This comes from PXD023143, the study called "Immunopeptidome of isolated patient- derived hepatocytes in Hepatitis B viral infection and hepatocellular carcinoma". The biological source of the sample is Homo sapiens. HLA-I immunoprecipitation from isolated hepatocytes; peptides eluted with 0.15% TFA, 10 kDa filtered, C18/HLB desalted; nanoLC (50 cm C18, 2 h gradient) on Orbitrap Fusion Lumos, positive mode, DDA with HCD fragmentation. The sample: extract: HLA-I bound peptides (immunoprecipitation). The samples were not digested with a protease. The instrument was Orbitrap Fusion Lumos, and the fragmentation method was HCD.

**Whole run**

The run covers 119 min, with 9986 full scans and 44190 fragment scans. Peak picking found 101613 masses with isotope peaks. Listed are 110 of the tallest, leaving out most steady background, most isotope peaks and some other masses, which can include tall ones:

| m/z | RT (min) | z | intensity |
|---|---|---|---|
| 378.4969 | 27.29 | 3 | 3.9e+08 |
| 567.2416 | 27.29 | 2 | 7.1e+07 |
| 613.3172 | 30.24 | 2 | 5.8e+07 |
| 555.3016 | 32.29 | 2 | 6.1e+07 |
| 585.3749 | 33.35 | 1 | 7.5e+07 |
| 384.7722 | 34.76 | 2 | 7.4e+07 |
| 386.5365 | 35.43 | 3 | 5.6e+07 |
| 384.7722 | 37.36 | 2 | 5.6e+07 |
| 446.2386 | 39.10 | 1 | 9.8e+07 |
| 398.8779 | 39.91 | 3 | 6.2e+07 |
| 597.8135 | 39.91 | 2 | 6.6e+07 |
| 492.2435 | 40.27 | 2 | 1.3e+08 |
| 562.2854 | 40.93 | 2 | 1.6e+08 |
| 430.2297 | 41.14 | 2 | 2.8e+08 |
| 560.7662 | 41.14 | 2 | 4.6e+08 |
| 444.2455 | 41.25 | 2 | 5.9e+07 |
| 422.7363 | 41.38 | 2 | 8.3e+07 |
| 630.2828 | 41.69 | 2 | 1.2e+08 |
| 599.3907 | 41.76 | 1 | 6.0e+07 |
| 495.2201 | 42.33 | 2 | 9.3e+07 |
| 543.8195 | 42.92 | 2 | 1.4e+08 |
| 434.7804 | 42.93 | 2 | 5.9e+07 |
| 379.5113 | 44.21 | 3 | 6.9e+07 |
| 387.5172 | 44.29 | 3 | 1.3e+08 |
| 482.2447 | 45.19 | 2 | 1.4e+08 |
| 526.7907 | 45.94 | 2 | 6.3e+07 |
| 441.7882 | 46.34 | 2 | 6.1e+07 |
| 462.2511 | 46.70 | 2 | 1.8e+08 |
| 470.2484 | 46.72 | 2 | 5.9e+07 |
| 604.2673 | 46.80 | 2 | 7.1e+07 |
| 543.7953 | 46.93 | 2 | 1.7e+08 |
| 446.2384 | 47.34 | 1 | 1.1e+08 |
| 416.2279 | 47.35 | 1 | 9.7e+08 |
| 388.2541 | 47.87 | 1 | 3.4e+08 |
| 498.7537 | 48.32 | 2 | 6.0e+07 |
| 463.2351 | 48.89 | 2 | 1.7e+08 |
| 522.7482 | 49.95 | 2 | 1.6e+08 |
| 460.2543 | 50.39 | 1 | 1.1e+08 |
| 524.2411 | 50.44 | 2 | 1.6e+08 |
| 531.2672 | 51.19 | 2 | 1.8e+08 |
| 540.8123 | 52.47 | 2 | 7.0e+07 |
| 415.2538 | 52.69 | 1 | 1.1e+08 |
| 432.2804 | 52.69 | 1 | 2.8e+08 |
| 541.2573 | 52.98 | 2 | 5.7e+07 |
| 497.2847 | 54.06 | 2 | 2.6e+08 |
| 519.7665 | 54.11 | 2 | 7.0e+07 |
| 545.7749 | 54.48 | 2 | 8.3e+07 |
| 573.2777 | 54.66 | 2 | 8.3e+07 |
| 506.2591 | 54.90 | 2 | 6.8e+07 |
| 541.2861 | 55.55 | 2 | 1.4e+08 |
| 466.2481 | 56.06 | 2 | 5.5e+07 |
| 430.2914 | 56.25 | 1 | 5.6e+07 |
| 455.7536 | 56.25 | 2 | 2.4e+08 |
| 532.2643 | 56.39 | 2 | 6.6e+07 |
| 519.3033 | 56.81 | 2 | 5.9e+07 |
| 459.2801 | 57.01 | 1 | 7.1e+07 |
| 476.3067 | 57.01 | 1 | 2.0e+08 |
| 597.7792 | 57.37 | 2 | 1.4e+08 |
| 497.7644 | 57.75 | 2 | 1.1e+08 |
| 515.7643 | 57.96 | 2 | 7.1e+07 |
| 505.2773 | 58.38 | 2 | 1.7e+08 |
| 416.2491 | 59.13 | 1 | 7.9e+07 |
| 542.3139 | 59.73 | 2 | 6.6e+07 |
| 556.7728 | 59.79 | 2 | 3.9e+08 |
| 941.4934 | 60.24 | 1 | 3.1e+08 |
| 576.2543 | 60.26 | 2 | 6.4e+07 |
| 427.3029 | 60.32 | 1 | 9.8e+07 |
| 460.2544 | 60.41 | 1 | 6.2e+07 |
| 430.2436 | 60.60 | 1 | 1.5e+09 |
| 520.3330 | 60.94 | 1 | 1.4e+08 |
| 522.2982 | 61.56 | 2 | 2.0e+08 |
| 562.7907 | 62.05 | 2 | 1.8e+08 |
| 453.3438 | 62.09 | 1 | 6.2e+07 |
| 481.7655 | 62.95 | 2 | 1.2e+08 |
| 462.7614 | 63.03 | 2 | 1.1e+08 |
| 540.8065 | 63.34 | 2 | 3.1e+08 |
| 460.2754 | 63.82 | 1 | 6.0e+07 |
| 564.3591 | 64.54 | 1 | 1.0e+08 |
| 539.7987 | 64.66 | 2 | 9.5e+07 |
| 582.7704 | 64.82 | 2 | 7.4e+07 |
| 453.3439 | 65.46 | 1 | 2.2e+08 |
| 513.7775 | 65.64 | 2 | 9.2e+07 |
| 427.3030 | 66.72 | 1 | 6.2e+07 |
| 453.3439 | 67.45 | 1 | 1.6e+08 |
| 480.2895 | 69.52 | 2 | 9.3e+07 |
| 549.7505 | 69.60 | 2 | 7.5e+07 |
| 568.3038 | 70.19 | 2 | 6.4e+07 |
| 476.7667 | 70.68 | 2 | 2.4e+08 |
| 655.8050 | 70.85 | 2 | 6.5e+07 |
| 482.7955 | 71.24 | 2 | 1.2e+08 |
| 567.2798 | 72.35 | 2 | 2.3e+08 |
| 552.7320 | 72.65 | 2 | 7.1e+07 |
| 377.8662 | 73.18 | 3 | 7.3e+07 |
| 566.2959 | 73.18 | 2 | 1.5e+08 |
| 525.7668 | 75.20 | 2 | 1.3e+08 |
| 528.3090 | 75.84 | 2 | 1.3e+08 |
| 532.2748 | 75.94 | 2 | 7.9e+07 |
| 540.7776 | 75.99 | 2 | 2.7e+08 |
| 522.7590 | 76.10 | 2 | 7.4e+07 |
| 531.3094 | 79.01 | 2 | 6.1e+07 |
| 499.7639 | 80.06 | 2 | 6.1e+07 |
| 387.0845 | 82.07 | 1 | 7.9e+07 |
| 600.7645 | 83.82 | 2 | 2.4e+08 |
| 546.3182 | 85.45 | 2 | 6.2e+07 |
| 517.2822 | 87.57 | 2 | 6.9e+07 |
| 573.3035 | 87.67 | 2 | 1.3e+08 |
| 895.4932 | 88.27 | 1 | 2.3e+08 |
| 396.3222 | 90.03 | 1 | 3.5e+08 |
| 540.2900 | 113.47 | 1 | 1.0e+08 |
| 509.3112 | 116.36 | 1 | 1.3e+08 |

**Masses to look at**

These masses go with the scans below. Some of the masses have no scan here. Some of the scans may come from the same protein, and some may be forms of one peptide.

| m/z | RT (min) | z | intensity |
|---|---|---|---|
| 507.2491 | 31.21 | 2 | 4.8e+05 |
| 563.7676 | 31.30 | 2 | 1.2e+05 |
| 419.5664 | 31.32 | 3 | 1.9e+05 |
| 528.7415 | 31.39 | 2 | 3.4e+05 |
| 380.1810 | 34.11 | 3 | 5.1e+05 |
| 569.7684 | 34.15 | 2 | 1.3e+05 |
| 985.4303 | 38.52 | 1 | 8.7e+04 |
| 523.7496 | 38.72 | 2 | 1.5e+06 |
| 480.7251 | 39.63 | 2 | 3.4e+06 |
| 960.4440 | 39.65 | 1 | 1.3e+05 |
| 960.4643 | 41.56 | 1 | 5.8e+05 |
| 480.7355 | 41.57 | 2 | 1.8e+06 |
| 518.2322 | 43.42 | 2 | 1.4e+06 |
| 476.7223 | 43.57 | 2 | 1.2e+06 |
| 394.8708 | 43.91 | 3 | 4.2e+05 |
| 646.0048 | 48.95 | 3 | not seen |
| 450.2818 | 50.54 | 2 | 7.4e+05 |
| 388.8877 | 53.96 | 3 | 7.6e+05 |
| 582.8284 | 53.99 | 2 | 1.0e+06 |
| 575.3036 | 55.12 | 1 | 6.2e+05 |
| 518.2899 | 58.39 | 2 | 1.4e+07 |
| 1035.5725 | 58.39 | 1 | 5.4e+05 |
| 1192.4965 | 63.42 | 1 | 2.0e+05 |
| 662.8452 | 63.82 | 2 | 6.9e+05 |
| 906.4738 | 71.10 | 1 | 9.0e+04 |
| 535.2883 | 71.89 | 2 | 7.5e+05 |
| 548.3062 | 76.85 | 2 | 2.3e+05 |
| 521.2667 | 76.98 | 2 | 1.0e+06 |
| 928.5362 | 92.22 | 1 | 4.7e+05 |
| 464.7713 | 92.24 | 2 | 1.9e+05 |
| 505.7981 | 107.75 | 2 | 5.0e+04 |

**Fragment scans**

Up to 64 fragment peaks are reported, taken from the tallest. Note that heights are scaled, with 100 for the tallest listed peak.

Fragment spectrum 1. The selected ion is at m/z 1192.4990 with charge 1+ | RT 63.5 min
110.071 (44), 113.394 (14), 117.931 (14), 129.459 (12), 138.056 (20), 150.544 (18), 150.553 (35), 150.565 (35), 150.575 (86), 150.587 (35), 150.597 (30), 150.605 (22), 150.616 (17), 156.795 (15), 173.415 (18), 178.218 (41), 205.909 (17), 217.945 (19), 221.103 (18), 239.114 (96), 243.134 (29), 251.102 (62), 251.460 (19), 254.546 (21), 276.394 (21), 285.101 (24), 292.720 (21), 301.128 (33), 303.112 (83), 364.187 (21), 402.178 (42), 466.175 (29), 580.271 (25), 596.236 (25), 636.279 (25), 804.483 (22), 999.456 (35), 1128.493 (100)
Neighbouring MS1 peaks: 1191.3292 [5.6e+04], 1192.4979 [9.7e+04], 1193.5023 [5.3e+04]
Ion assignments: 110.071 (H immonium), 239.114 (y2-CH4SO+), 251.102 (b2+), 285.101 (y2-H2O+), 303.112 (y2+), 364.187 (b3+), 402.178 (y3-CH4SO+), 466.175 (y3+), 636.279 (y5-CH4SO+), 1128.493 (prec-CH4SO+)
Candidate sequences: {"SYLESFYHM[Oxidation]": "99%"}

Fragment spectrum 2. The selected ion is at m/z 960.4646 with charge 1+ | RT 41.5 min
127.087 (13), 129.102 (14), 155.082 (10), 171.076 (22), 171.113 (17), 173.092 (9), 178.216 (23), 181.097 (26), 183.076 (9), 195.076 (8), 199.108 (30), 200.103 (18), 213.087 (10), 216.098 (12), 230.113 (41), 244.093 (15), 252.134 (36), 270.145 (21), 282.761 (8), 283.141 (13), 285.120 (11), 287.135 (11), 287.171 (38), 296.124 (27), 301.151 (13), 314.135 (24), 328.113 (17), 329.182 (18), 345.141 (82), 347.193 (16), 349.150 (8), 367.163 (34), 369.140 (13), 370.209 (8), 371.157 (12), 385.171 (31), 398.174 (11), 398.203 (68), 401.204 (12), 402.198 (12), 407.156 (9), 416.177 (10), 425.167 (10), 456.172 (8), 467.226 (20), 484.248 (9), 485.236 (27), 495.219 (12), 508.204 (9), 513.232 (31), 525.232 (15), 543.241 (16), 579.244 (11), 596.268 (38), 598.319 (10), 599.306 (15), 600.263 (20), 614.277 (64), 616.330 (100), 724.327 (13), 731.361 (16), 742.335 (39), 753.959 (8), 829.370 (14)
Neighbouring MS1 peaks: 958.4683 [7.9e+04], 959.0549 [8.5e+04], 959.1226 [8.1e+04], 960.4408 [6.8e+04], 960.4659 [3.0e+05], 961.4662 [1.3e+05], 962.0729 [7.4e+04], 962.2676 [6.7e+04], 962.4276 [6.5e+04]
Ion assignments: 230.113 (b2+), 252.134 (internal PTA-H2O), 270.145 (internal PTA), 283.141 (internal TAQ-H2O), 287.135 (internal AQS), 296.124 (internal DPT-H2O), 301.151 (internal TAQ), 314.135 (internal DPT), 329.182 (y3-H2O+), 345.141 (b3+), 347.193 (y3+), 385.171 (internal DPTA), 398.203 (internal PTAQ), 401.204 (y4-NH3+), 425.167 (b4-NH3+), 485.236 (internal PTAQS), 525.232 (b5-H2O+), 543.241 (b5+), 596.268 (b6-H2O+), 598.319 (y6-H2O+), 599.306 (y6-NH3+), 614.277 (b6+), 616.330 (y6+), 724.327 (b7-H2O+), 731.361 (y7+), 742.335 (b7+), 829.370 (b8+)
Candidate sequences: {"TQDPTAQSL": "99%"}

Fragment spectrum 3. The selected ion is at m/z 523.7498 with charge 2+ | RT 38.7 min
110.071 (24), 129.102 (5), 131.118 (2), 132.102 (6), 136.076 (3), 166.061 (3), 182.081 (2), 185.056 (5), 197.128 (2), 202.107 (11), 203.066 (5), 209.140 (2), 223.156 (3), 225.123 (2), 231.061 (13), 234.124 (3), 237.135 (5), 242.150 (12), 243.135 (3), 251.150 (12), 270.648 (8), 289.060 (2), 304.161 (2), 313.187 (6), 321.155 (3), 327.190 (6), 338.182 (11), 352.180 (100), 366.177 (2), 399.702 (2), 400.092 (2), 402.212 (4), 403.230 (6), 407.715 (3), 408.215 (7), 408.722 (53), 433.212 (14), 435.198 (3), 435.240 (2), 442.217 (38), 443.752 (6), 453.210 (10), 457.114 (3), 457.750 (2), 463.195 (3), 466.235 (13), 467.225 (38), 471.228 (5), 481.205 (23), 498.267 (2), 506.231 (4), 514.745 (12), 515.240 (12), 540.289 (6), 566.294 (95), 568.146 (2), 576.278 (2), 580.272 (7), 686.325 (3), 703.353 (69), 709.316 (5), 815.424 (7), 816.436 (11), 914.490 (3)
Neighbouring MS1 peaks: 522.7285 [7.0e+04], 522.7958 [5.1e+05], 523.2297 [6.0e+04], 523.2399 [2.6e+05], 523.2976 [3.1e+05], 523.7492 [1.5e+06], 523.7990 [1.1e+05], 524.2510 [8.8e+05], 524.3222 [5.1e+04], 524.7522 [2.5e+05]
Ion assignments: 110.071 (H immonium), 136.076 (Y immonium), 182.081 (y1+), 203.066 (a2+), 209.140 (internal HV-CO), 223.156 (internal LH-CO), 231.061 (b2+), 237.135 (internal HV), 251.150 (internal LH), 321.155 (y2-NH3+), 338.182 (y2+), 352.180 (y5++), 366.177 (internal DLH), 408.722 (y6++), 433.212 (b7++), 453.210 (a4+), 463.195 (b4-H2O+), 466.235 (y7++), 467.225 (y3+), 481.205 (b4+), 514.745 (prec-H2O++), 515.240 (prec-NH3++), 566.294 (y4+), 580.272 (b5+), 686.325 (y5-NH3+), 703.353 (y5+), 709.316 (b6+), 816.436 (y6+)
Candidate sequences: {"DDLHVERY": "99%"}

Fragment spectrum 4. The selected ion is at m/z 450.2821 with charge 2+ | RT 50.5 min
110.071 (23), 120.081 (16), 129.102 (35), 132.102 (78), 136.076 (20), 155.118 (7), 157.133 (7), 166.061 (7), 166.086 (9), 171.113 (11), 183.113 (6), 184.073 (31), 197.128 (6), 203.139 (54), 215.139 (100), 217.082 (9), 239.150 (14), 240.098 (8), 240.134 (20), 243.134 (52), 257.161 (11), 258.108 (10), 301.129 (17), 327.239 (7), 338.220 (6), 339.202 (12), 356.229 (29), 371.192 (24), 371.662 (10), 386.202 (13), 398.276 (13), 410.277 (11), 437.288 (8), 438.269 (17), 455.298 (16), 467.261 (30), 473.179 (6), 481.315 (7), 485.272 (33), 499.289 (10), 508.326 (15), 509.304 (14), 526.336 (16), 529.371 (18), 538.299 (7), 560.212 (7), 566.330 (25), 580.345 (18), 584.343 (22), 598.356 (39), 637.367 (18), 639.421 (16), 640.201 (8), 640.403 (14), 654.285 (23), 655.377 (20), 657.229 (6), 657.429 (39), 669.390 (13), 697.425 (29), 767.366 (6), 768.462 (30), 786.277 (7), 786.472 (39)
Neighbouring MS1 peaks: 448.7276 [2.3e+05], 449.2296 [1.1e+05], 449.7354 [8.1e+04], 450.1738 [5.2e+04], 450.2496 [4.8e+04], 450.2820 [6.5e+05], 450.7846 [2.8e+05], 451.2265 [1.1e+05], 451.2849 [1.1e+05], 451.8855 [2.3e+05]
Ion assignments: 132.102 (y1+), 171.113 (internal VA), 203.139 (y2+), 215.139 (a2+), 240.098 (internal EQ-H2O), 243.134 (b2+), 257.161 (internal QK), 258.108 (internal EQ), 327.239 (internal KVV), 356.229 (internal QKV), 371.192 (b3+), 386.202 (internal EQK), 398.276 (internal KVVA), 455.298 (internal QKVV), 485.272 (internal EQKV), 499.289 (b4+), 529.371 (y5+), 580.345 (b5-H2O+), 598.356 (b5+), 640.403 (y6-NH3+), 657.429 (y6+), 697.425 (b6+), 768.462 (b7+), 786.472 (y7+)
Candidate sequences: {"IEQKVVAL": "99%"}

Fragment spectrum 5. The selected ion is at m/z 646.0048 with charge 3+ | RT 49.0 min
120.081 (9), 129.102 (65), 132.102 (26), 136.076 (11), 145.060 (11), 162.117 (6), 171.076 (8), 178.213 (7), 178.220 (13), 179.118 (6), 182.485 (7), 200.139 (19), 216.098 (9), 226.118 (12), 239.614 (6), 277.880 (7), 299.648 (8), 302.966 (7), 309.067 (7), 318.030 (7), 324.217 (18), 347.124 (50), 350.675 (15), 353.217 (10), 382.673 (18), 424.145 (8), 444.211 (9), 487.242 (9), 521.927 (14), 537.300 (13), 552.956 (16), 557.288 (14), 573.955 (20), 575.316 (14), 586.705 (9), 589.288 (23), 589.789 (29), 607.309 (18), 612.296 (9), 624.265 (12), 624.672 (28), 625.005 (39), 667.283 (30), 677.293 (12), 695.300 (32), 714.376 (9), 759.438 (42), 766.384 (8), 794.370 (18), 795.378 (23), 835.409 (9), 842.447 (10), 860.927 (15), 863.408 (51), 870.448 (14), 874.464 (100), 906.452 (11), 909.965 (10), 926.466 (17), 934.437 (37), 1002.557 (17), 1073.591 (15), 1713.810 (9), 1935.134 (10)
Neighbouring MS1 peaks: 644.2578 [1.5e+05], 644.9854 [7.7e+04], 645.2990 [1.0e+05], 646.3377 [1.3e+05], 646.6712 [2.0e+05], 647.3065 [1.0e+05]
Ion assignments: 136.076 (Y immonium), 382.673 (b6++), 537.300 (y10++), 575.316 (y5+), 589.288 (b10++), 589.789 (b10++ isotope), 624.672 (prec-CH4SO+++), 625.005 (prec-CH4SO+++ isotope), 667.283 (b5+), 759.438 (y7+), 835.409 (a7+), 863.408 (b7+), 870.448 (b8-CH4SO+), 874.464 (y8+), 906.452 (a8+), 909.965 (b16++), 934.437 (b8+), 1002.557 (y9+), 1073.591 (y10+)
Candidate sequences: {"M[Oxidation]ERYAPVAKDLASRDVV": "99%"}

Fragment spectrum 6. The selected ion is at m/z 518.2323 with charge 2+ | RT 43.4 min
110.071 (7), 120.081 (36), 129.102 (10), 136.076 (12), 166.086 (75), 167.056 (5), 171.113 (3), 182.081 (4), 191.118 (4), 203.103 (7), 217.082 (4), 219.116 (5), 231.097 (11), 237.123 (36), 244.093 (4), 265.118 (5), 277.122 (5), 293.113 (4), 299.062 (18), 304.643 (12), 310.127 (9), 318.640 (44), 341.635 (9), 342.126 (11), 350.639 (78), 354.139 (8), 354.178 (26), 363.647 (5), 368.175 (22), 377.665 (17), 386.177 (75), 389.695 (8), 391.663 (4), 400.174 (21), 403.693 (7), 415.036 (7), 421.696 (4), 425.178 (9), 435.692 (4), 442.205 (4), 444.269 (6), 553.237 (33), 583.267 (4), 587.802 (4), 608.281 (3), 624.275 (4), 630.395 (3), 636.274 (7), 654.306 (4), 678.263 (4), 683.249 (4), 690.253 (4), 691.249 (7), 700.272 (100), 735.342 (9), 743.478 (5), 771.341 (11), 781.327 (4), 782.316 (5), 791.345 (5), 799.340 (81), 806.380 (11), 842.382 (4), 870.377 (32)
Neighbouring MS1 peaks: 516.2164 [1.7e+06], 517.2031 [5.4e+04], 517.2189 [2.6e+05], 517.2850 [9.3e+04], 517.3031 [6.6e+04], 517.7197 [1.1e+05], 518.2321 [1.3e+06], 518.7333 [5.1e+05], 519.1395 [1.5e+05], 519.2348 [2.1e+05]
Ion assignments: 110.071 (H immonium), 120.081 (F immonium), 166.086 (y1+), 171.113 (internal VA), 217.082 (b2+), 237.123 (y2+), 277.122 (b5++), 341.635 (b6-H2O++), 342.126 (b6-NH3++), 350.639 (b6++), 354.139 (b3+), 391.663 (b7-NH3++), 400.174 (b7++), 425.178 (b4+), 435.692 (b8++), 553.237 (b5+), 636.274 (b6-CH4SO+), 683.249 (b6-NH3+), 700.272 (b6+), 735.342 (b7-CH4SO+), 771.341 (a7+), 781.327 (b7-H2O+), 782.316 (b7-NH3+), 799.340 (b7+), 806.380 (b8-CH4SO+), 842.382 (a8+), 870.377 (b8+)
Candidate sequences: {"SEHAQM[Oxidation]VAF": "99%"}

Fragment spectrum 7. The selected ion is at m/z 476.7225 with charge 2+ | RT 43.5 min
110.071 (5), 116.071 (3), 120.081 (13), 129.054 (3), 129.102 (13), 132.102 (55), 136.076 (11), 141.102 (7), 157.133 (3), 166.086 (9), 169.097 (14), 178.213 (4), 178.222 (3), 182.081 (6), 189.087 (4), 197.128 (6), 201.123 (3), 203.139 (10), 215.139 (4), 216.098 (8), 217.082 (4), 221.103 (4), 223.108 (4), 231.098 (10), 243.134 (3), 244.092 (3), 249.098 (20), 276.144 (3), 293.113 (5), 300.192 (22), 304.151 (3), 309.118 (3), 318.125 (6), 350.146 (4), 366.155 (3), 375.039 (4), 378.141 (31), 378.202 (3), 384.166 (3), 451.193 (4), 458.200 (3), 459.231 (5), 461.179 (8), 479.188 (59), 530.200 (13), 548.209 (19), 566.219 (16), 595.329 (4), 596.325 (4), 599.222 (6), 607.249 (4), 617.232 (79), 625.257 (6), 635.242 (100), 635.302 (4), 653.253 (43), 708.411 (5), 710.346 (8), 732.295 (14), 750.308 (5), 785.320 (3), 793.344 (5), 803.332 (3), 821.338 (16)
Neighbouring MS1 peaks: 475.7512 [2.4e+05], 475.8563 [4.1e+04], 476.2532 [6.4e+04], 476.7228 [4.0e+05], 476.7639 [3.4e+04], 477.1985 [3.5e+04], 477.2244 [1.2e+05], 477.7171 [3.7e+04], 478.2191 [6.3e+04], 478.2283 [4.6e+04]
Ion assignments: 110.071 (H immonium), 132.102 (y1+), 141.102 (internal PA-CO), 169.097 (internal PA), 189.087 (internal TS), 203.139 (y2+), 221.103 (a2+), 231.098 (internal ET), 249.098 (b2+), 300.192 (y3+), 318.125 (b6-H2O++), 350.146 (a3+), 378.141 (b3+), 451.193 (a4+), 461.179 (b4-H2O+), 479.188 (b4+), 548.209 (b5-H2O+), 566.219 (b5+), 625.257 (a6+), 635.242 (b6-H2O+), 653.253 (b6+), 732.295 (b7-H2O+), 750.308 (b7+), 793.344 (a8+), 803.332 (b8-H2O+), 821.338 (b8+)
Candidate sequences: {"[Gln->pyro-Glu]-QHETSSPAL": "99%"}

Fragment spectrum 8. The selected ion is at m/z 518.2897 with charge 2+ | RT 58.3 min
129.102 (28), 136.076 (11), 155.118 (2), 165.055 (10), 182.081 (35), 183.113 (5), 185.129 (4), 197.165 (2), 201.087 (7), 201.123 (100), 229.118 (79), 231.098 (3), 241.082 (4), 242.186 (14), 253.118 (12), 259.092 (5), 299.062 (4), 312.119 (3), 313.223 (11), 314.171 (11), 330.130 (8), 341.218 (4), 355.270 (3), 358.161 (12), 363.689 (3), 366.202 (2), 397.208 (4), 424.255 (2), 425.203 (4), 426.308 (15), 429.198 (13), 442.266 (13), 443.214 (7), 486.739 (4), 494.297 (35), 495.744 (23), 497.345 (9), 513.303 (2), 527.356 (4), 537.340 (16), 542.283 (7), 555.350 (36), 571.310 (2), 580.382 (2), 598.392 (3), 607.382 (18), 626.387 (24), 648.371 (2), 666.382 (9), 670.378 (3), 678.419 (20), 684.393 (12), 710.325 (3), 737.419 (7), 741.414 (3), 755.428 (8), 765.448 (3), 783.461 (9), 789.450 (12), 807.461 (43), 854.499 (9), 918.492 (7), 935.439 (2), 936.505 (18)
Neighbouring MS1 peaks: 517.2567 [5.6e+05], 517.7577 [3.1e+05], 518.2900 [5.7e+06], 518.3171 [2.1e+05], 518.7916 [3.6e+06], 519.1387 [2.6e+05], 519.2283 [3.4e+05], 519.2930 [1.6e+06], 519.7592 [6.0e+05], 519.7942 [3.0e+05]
Ion assignments: 136.076 (Y immonium), 182.081 (y1+), 185.129 (internal AI), 201.087 (internal EA), 201.123 (a2+), 229.118 (b2+), 231.098 (internal EE-CO), 241.082 (internal EE-H2O), 242.186 (internal IK), 253.118 (y2+), 259.092 (internal EE), 312.119 (internal EEA-H2O), 313.223 (internal AIK), 314.171 (internal EAI), 330.130 (internal EEA), 355.270 (internal IKI), 358.161 (b3+), 366.202 (y3+), 426.308 (internal AIKI), 429.198 (b4+), 442.266 (internal EAIK), 443.214 (internal EEAI), 494.297 (y4+), 542.283 (b5+), 607.382 (y5+), 670.378 (b6+), 678.419 (y6+), 765.448 (b7-H2O+), 783.461 (b7+), 789.450 (y7-H2O+), 807.461 (y7+), 854.499 (b8+), 918.492 (y8-H2O+), 936.505 (y8+)
Candidate sequences: {"VEEAIKIAY": "99%"}

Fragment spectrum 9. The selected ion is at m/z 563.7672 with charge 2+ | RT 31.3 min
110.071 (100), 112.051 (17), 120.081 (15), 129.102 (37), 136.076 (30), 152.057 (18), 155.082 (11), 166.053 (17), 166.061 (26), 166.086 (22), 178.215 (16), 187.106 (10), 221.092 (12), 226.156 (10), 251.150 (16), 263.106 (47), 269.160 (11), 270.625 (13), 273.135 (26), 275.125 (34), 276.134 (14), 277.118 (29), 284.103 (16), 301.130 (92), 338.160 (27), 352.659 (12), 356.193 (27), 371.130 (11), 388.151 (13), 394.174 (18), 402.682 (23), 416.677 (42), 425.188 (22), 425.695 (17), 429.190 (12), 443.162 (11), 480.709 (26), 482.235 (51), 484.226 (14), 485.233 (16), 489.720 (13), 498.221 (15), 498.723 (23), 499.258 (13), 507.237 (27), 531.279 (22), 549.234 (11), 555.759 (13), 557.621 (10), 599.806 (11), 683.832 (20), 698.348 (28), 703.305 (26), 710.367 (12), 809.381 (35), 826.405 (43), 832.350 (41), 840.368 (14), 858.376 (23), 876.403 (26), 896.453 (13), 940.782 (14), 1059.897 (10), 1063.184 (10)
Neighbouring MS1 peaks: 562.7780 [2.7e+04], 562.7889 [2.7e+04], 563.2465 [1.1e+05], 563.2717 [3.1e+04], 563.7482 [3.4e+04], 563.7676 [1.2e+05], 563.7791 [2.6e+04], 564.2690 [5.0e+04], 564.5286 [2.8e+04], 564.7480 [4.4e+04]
Ion assignments: 110.071 (H immonium), 136.076 (Y immonium), 251.150 (y2-H2O+), 269.160 (y2+), 273.135 (a2+), 301.130 (b2+), 356.193 (y3+), 429.190 (b3+), 482.235 (y8++), 485.233 (y4+), 498.221 (b8++), 698.348 (y6+), 809.381 (y7-NH3+), 826.405 (y7+), 840.368 (b7-H2O+), 858.376 (b7+)
Candidate sequences: {"YHQNVESHL": "99%"}

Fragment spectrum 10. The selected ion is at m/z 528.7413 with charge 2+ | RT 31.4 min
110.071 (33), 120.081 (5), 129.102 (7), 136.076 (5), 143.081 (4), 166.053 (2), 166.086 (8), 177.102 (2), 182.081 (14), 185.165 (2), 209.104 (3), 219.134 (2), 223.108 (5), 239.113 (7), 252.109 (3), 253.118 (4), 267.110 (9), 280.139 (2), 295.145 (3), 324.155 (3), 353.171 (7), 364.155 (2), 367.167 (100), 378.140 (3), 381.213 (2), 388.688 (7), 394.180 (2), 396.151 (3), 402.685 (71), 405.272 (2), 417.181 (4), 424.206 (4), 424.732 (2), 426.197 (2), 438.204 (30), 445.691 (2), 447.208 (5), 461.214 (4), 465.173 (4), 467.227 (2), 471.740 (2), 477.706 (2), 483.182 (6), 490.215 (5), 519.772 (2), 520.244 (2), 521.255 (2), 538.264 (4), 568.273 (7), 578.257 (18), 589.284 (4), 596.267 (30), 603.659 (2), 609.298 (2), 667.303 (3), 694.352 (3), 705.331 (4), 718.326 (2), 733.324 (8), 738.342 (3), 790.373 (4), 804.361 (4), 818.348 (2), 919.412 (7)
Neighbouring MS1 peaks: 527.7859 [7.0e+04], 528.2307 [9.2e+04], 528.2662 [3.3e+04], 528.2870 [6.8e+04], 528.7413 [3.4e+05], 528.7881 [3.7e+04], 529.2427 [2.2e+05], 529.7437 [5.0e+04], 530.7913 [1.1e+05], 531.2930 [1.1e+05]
Ion assignments: 110.071 (H immonium), 136.076 (Y immonium), 143.081 (internal AA), 182.081 (y1+), 209.104 (internal HA), 239.113 (a2+), 253.118 (y2+), 267.110 (b2+), 280.139 (internal HAA), 324.155 (y3+), 367.167 (b6++), 378.140 (b3-H2O+), 396.151 (b3+), 402.685 (b7++), 438.204 (b8++), 461.214 (y4+), 465.173 (b4-H2O+), 467.227 (internal ESIH), 483.182 (b4+), 568.273 (a5+), 578.257 (b5-H2O+), 596.267 (b5+), 705.331 (a6+), 733.324 (b6+), 790.373 (y7+), 804.361 (b7+), 919.412 (y8+)
Candidate sequences: {"HEESIHAAY": "99%"}

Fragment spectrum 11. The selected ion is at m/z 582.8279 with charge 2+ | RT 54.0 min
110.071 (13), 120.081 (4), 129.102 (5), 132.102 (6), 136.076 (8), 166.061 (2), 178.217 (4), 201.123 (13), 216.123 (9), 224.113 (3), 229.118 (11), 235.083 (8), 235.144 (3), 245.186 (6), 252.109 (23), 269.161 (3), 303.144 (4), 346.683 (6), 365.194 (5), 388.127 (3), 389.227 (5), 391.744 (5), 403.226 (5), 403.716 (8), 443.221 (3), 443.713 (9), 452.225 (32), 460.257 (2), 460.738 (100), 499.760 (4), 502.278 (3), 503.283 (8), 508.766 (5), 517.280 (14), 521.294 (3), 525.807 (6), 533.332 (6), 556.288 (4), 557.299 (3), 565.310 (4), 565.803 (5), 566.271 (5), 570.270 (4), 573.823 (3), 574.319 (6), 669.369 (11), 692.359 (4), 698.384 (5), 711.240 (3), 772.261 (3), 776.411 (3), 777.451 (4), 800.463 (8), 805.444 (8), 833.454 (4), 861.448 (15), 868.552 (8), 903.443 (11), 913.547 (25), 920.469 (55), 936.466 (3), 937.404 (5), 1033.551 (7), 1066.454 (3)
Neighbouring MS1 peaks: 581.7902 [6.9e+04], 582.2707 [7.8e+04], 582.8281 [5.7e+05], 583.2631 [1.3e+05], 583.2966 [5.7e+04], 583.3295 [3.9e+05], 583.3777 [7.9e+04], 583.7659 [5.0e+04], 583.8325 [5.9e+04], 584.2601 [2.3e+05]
Ion assignments: 110.071 (H immonium), 132.102 (y1+), 201.123 (internal ID-CO), 224.113 (a2+), 229.118 (internal ID), 235.083 (b2-NH3+), 245.186 (y2+), 252.109 (b2+), 346.683 (b6++), 365.194 (b3+), 403.226 (b7++), 452.225 (b8-NH3++), 460.738 (b8++), 503.283 (b4-H2O+), 508.766 (b9-NH3++), 517.280 (b9++), 521.294 (b4+), 525.807 (y9++), 573.823 (prec-H2O++), 574.319 (prec-NH3++), 692.359 (b6+), 777.451 (a7+), 800.463 (y7+), 805.444 (b7+), 903.443 (b8-NH3+), 913.547 (y8+), 920.469 (b8+), 1033.551 (b9+)
Candidate sequences: {"NHIRNGIDIL": "99%"}

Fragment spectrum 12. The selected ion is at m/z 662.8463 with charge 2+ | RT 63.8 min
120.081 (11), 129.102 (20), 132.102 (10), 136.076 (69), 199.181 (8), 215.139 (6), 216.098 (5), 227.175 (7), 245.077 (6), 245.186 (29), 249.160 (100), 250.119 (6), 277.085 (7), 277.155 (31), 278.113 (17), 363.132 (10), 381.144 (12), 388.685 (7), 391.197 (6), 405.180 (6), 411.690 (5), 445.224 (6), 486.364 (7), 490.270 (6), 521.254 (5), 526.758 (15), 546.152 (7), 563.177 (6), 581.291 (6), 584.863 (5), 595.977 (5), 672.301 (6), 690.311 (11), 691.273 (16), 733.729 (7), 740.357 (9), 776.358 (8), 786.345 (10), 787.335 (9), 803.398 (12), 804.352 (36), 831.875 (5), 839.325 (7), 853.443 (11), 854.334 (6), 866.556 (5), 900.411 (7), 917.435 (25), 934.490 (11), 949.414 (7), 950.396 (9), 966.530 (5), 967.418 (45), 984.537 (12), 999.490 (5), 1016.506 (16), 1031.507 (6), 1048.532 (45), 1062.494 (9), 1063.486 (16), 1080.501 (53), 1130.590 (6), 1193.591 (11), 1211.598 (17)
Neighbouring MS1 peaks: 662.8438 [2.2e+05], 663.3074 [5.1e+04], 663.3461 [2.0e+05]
Ion assignments: 132.102 (y1+), 136.076 (Y immonium), 227.175 (y2-H2O+), 245.186 (y2+), 249.160 (a2+), 250.119 (internal YN-CO), 277.085 (internal M[Oxidation]E), 277.155 (b2+), 278.113 (internal YN), 391.197 (b3+), 405.180 (internal M[Oxidation]EK), 486.364 (y4+), 839.325 (b7+), 934.490 (y8+), 949.414 (b8-H2O+), 950.396 (b8-NH3+), 967.418 (b8+), 984.537 (y9-CH4SO+), 1016.506 (b9-CH4SO+), 1031.507 (y9-NH3+), 1048.532 (y9+), 1062.494 (b9-H2O+), 1080.501 (b9+), 1193.591 (b10+), 1211.598 (y10+)
Candidate sequences: {"IYNGDM[Oxidation]EKILL": "99%"}

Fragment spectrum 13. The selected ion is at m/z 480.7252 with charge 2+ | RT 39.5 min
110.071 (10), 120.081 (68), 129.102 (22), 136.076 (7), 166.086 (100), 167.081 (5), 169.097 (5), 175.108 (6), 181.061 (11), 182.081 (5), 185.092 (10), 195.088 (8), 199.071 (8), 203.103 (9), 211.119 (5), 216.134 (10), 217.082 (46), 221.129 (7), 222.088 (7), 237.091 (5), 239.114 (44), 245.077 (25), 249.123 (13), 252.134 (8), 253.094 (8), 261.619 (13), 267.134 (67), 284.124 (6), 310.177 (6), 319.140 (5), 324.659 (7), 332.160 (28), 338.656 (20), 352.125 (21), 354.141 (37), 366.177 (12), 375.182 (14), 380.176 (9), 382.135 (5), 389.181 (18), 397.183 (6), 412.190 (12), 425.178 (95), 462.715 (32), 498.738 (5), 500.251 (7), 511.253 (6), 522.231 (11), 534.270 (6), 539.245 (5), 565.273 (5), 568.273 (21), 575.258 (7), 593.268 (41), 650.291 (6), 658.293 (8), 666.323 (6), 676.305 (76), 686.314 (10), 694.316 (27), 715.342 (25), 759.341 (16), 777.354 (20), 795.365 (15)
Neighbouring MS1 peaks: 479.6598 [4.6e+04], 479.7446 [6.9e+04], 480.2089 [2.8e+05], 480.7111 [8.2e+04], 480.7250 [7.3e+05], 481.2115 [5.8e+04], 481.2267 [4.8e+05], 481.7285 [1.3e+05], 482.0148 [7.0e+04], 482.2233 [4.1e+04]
Ion assignments: 110.071 (H immonium), 120.081 (F immonium), 166.086 (y1+), 169.097 (internal AP), 175.108 (internal TT-CO), 185.092 (internal TT-H2O), 203.103 (internal TT), 211.119 (a2+), 239.114 (b2+), 249.123 (y2-H2O+), 253.094 (internal HD), 261.619 (b5++), 267.134 (y2+), 284.124 (internal DAP), 338.656 (b7-H2O++), 354.141 (b3+), 389.181 (b8-H2O++), 397.183 (a4+), 425.178 (b4+), 522.231 (b5+), 565.273 (a6+), 575.258 (b6-H2O+), 593.268 (b6+), 666.323 (a7+), 676.305 (b7-H2O+), 694.316 (b7+), 777.354 (b8-H2O+), 795.365 (b8+)
Candidate sequences: {"THDAPATTF": "99%"}

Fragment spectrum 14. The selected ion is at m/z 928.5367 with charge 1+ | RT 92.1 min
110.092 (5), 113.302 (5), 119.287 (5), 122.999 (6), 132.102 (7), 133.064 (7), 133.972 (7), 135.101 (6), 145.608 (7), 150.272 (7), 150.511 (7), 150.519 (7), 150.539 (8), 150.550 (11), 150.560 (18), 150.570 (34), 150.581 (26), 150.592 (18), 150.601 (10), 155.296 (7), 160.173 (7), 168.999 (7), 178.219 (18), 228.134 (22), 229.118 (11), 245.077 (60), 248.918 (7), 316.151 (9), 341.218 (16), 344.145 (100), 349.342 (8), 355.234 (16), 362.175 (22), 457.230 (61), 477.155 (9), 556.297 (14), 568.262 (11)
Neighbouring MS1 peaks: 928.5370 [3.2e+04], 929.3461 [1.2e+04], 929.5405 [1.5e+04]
Ion assignments: 132.102 (y1+), 228.134 (internal VQ), 229.118 (internal EV), 245.077 (b2+), 316.151 (a3+), 341.218 (internal LVQ), 344.145 (b3+), 355.234 (y3-H2O+), 457.230 (b4+), 556.297 (b5+)
Candidate sequences: {"DEVLVQLL": "95%"}

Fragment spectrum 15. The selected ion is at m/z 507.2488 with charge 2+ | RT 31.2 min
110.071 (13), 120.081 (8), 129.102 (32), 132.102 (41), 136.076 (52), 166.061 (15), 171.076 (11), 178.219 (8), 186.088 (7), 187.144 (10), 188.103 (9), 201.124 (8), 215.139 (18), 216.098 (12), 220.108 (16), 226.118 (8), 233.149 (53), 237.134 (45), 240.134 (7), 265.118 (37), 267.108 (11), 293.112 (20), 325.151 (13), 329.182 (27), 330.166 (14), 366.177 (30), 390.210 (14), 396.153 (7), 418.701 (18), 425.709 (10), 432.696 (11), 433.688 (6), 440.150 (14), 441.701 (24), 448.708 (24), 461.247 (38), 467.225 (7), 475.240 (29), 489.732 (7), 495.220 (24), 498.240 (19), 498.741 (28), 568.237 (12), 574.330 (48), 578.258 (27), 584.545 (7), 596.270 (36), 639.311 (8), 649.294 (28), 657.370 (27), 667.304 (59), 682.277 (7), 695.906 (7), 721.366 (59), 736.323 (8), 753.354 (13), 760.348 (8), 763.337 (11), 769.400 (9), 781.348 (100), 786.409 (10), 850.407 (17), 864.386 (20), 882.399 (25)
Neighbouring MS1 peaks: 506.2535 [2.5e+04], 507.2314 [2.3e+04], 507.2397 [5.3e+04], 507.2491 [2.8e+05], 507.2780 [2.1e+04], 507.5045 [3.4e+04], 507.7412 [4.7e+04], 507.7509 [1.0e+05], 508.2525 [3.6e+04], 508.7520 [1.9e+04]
Ion assignments: 110.071 (H immonium), 132.102 (y1+), 186.088 (internal AN), 188.103 (internal NT-CO), 215.139 (y2-H2O+), 216.098 (internal NT), 233.149 (y2+), 237.134 (b2+), 267.108 (internal HE), 325.151 (b6-H2O++), 329.182 (y3-H2O+), 330.166 (y3-NH3+), 366.177 (b3+), 396.153 (internal HEE), 432.696 (b8-H2O++), 441.701 (b8++), 448.708 (y8-H2O++), 467.225 (a4+), 495.220 (b4+), 498.240 (prec-H2O++), 578.258 (b5-H2O+), 596.270 (b5+), 639.311 (a6+), 649.294 (b6-H2O+), 667.304 (b6+), 753.354 (a7+), 763.337 (b7-H2O+), 781.348 (b7+), 864.386 (b8-H2O+), 882.399 (b8+)
Candidate sequences: {"VHEETANTI": "99%"}
Another precursor seems to contribute: YEM[Oxidation]LANRT (2+), giving 293.112 (b2+), 390.210 (y3+), 440.150 (b3+), 461.247 (y4+), 574.330 (y5+), 721.366 (y6+), 850.407 (y7+)

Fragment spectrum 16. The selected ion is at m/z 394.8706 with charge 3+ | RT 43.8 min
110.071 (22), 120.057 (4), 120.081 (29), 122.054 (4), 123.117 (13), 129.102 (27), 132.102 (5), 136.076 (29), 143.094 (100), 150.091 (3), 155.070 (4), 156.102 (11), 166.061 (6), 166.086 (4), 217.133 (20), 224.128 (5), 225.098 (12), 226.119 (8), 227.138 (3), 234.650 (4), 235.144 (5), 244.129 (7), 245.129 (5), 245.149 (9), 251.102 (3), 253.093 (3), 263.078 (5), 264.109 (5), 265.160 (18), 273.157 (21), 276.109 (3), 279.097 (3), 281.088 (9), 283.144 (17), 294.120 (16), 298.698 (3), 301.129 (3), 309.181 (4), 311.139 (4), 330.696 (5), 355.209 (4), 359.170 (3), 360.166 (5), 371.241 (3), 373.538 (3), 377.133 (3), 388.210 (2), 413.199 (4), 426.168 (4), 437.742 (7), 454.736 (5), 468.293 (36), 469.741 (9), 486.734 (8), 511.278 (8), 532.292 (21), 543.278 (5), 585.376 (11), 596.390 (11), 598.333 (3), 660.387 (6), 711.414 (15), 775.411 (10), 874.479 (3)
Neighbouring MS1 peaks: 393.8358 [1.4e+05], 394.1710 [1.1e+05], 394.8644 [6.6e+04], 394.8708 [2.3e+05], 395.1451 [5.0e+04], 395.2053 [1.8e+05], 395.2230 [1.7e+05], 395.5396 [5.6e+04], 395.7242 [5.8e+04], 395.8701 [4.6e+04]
Ion assignments: 120.081 (F immonium), 132.102 (y1+), 136.076 (Y immonium), 217.133 (a2+), 245.129 (b2+), 298.698 (y5-CH4SO++), 330.696 (y5++), 371.241 (y3-CH4SO+), 373.538 (prec-CH4SO+++), 388.210 (y6++), 426.168 (internal FYD), 437.742 (y7-CH4SO++), 468.293 (y4-CH4SO+), 469.741 (y7++), 511.278 (y8-CH4SO++), 532.292 (y4+), 543.278 (y8++), 596.390 (y5-CH4SO+), 660.387 (y5+), 711.414 (y6-CH4SO+), 775.411 (y6+), 874.479 (y7-CH4SO+)
Candidate sequences: {"PFYDKPM[Oxidation]RI": "99%"}

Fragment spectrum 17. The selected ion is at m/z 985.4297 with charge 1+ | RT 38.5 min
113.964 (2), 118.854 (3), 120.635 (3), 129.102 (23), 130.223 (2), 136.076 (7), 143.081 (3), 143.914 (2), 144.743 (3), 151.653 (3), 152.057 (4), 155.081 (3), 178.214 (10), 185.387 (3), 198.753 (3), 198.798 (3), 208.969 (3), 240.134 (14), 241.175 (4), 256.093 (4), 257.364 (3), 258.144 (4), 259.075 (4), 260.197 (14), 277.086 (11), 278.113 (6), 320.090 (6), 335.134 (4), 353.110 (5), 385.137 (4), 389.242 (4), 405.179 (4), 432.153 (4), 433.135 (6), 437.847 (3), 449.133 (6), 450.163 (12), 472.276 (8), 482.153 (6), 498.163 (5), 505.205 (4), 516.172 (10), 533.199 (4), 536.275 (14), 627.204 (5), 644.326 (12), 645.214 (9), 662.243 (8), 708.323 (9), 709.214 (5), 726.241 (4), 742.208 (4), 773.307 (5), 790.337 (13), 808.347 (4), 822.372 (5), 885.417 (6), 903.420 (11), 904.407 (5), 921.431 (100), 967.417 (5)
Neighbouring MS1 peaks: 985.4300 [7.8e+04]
Ion assignments: 136.076 (Y immonium), 260.197 (y2+), 278.113 (b2+), 320.090 (internal GDM[Oxidation]), 335.134 (b3+), 389.242 (y3+), 405.179 (internal M[Oxidation]EK), 432.153 (b4-H2O+), 433.135 (b4-NH3+), 449.133 (internal GDM[Oxidation]E), 450.163 (b4+), 472.276 (y4-CH4SO+), 533.199 (b5-CH4SO+), 536.275 (y4+), 644.326 (y6-CH4SO+), 662.243 (b6-CH4SO+), 708.323 (y6+), 709.214 (b6-NH3+), 726.241 (b6+), 790.337 (b7-CH4SO+), 822.372 (y7+), 921.431 (prec-CH4SO+), 967.417 (prec-H2O+)
Candidate sequences: {"YNGDM[Oxidation]EKI": "99%"}

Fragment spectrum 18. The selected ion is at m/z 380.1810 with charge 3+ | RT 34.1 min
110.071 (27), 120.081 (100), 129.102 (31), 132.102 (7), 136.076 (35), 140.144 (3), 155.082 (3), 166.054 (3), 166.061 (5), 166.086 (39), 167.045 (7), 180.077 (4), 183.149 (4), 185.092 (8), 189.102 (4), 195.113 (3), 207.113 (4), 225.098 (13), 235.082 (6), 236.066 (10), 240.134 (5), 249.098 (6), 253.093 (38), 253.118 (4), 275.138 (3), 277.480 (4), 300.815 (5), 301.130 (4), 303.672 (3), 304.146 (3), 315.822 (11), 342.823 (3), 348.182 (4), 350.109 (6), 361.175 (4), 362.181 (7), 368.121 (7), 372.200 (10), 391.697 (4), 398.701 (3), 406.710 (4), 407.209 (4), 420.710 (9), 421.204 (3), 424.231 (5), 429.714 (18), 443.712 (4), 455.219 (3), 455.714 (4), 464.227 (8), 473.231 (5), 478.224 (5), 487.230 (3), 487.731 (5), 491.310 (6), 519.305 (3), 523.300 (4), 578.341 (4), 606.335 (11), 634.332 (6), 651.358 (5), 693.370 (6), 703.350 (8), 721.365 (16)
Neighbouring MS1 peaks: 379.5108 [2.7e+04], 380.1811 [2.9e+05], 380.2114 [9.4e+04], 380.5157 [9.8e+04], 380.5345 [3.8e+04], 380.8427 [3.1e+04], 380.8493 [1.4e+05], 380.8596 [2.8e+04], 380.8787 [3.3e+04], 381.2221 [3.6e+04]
Ion assignments: 110.071 (H immonium), 120.081 (F immonium), 136.076 (Y immonium), 166.086 (y1+), 225.098 (a2+), 235.082 (b2-H2O+), 253.093 (b2+), 253.118 (y2+), 350.109 (b3-H2O+), 362.181 (b6++), 368.121 (b3+), 443.712 (b7++), 478.224 (b8-H2O++), 487.230 (b8++), 519.305 (internal KRAY)
Candidate sequences: {"DHDKRAYSF": "99%"}

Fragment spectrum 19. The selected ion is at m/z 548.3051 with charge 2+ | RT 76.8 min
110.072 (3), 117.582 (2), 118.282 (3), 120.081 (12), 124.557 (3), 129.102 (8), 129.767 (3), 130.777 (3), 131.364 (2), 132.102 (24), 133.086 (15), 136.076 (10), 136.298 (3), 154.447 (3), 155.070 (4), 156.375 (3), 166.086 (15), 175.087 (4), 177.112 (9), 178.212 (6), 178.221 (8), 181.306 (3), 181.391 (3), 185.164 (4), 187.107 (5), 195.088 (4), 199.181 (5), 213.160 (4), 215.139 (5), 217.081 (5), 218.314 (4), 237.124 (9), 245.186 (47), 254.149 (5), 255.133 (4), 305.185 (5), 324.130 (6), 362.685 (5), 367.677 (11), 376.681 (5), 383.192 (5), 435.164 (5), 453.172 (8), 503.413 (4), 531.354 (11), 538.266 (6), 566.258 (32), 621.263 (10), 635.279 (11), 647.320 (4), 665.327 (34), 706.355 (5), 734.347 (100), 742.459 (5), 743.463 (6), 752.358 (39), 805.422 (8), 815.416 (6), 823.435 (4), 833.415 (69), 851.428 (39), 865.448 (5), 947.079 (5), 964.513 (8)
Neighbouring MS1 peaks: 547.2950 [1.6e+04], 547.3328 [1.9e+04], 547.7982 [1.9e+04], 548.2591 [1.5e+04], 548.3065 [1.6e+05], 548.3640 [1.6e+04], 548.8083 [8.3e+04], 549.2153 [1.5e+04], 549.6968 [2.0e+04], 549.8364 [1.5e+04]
Ion assignments: 110.072 (H immonium), 132.102 (y1+), 185.164 (internal LV-CO), 187.107 (internal VS), 195.088 (b2+), 213.160 (internal LV), 245.186 (y2+), 324.130 (b3+), 367.677 (b7-H2O++), 376.681 (b7++), 435.164 (b4-H2O+), 453.172 (b4+), 538.266 (a5+), 566.258 (b5+), 647.320 (b6-H2O+), 665.327 (b6+), 734.347 (b7-H2O+), 752.358 (b7+), 823.435 (a8+), 833.415 (b8-H2O+), 851.428 (b8+), 964.513 (b9+)
Candidate sequences: {"GHEELVSVLI": "99%"}

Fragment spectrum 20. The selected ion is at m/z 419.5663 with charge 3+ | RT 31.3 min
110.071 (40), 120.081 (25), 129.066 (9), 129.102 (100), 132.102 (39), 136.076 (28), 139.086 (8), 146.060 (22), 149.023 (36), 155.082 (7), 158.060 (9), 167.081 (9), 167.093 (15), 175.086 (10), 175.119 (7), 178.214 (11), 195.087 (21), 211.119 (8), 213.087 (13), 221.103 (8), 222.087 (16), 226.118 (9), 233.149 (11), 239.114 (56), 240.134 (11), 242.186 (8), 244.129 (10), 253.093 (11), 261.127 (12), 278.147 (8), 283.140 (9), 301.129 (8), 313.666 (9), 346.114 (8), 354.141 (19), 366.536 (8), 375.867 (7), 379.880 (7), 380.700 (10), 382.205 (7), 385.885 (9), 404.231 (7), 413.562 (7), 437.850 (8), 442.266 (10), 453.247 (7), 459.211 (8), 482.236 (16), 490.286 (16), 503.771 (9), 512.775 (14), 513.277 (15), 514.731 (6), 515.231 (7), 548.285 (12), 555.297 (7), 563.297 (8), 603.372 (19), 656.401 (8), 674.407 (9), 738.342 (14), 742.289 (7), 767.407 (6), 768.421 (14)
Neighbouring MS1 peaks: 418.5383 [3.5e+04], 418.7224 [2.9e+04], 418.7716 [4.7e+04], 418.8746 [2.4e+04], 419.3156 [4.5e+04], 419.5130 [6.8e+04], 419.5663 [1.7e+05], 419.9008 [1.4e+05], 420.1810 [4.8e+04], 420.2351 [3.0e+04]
Ion assignments: 110.071 (H immonium), 132.102 (y1+), 211.119 (a2+), 221.103 (b2-H2O+), 233.149 (y2+), 239.114 (b2+), 283.140 (b5-H2O++), 354.141 (b3+), 385.885 (y10+++), 413.562 (prec-H2O+++), 442.266 (internal ALKE), 482.236 (b4+), 490.286 (y4+), 503.771 (b9-H2O++), 512.775 (b9++), 513.277 (b9++ isotope), 563.297 (b10++), 603.372 (y5+), 656.401 (y6-H2O+), 674.407 (y6+), 767.407 (b7+)
Candidate sequences: {"THDKTALKETL": "99%"}

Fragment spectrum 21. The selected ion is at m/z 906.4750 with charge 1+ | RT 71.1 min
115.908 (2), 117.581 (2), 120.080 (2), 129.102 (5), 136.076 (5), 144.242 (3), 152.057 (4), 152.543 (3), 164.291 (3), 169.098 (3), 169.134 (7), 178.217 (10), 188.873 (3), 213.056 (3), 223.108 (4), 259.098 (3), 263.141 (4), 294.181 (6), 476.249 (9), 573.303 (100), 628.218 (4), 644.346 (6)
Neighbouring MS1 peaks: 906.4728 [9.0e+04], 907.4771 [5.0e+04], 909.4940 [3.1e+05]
Ion assignments: 120.080 (F immonium), 136.076 (Y immonium), 169.098 (internal AP), 223.108 (y2+), 263.141 (b2+), 294.181 (internal PPV), 476.249 (y5+), 573.303 (y6+), 644.346 (y7+)
Candidate sequences: {"VYAPPVGGF": "95%"}

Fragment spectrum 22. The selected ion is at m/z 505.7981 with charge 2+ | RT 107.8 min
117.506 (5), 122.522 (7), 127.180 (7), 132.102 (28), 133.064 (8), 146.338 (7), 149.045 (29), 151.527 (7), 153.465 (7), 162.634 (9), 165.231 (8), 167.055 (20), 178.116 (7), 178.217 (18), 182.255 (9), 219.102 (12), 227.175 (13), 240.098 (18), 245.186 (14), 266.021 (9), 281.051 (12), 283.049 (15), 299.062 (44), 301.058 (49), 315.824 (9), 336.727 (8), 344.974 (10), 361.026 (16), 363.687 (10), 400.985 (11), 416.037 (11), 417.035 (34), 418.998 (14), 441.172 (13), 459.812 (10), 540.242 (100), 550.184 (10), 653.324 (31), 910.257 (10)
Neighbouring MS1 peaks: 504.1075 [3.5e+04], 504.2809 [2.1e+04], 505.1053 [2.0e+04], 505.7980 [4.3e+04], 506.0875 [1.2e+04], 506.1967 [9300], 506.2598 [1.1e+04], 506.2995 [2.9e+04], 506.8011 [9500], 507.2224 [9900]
Ion assignments: 132.102 (y1+), 227.175 (y2-H2O+), 240.098 (b2+), 245.186 (y2+), 441.172 (b4+), 540.242 (b5+), 653.324 (b6+)
Candidate sequences: {"[Gln->pyro-Glu]-QQSNVILLL": "99%"}

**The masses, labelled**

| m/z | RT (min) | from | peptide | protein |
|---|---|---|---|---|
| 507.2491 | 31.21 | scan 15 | VHEETANTI | SYNE1 |
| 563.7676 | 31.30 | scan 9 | YHQNVESHL | ANAPC1 |
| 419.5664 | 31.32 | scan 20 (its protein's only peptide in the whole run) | THDKTALKETL | PDGFB (rests on one peptide) |
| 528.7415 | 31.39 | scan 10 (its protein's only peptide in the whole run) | HEESIHAAY | PLD1 (rests on one peptide) |
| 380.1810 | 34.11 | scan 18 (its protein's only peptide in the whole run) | DHDKRAYSF | RPS6KA2 (rests on one peptide) |
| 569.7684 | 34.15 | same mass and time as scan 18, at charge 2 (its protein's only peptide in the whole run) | DHDKRAYSF | RPS6KA2 (rests on one peptide) |
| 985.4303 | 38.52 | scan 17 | YNGDM[Oxidation]EKI | BNIP3 |
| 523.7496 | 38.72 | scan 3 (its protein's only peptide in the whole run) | DDLHVERY | MRPL55 (rests on one peptide) |
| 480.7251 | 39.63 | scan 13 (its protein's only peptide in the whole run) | THDAPATTF | MLXIP (rests on one peptide) |
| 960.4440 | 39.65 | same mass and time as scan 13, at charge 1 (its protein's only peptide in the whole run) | THDAPATTF | MLXIP (rests on one peptide) |
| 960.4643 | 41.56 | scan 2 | TQDPTAQSL | VWA8 |
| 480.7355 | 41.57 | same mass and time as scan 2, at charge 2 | TQDPTAQSL | VWA8 |
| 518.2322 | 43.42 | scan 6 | SEHAQM[Oxidation]VAF | HELZ2 |
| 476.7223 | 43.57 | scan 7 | [Gln->pyro-Glu]-QHETSSPAL | ERAP2 |
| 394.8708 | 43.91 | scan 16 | PFYDKPM[Oxidation]RI | SNRPA |
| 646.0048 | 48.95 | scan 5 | M[Oxidation]ERYAPVAKDLASRDVV | SDHA |
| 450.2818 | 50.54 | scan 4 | IEQKVVAL | SYNE1 |
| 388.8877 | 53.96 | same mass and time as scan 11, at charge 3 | NHIRNGIDIL | DDX50 |
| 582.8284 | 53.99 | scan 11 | NHIRNGIDIL | DDX50 |
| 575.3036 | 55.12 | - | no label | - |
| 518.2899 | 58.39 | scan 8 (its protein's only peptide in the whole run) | VEEAIKIAY | SELENOP (rests on one peptide) |
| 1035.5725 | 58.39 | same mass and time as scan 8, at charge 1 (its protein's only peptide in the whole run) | VEEAIKIAY | SELENOP (rests on one peptide) |
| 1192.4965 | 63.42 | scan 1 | SYLESFYHM[Oxidation] | ERAP2 |
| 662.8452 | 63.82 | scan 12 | IYNGDM[Oxidation]EKILL | BNIP3 |
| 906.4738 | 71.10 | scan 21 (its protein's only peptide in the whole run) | VYAPPVGGF | PSMB7 (rests on one peptide) |
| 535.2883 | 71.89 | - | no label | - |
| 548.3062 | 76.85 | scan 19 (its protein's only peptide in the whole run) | GHEELVSVLI | ANKHD1 (rests on one peptide) |
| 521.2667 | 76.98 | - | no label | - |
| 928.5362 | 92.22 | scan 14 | DEVLVQLL | HELZ2 |
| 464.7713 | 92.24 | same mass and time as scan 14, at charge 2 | DEVLVQLL | HELZ2 |
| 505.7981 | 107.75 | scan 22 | [Gln->pyro-Glu]-QQSNVILLL | VWA8 |

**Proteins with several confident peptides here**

- Scans 1 and 7: 2 peptides of Endoplasmic reticulum aminopeptidase 2 (ERAP2, Q6P179). These scans cover residues 688-696 and 701-709 of its 960 residues.
- Scans 2 and 22: 2 peptides of von Willebrand factor A domain-containing protein 8 (VWA8, A3KMH1). These scans cover residues 645-653 and 1187-1195 of its 1905 residues.
- Scans 4 and 15: 2 peptides of Nesprin-1 (SYNE1, Q8NF91). These scans cover residues 434-442 and 6133-6140 of its 8797 residues.
- Scans 6 and 14: 2 peptides of 3'-5' exoribonuclease HELZ2 (HELZ2, Q9BYK8). These scans cover residues 309-317 and 1417-1424 of its 2896 residues.
- Scans 12 and 17: 2 peptides of BCL2/adenovirus E1B 19 kDa protein-interacting protein 3 (BNIP3, Q12983). These scans cover residues 38-48 of its 194 residues.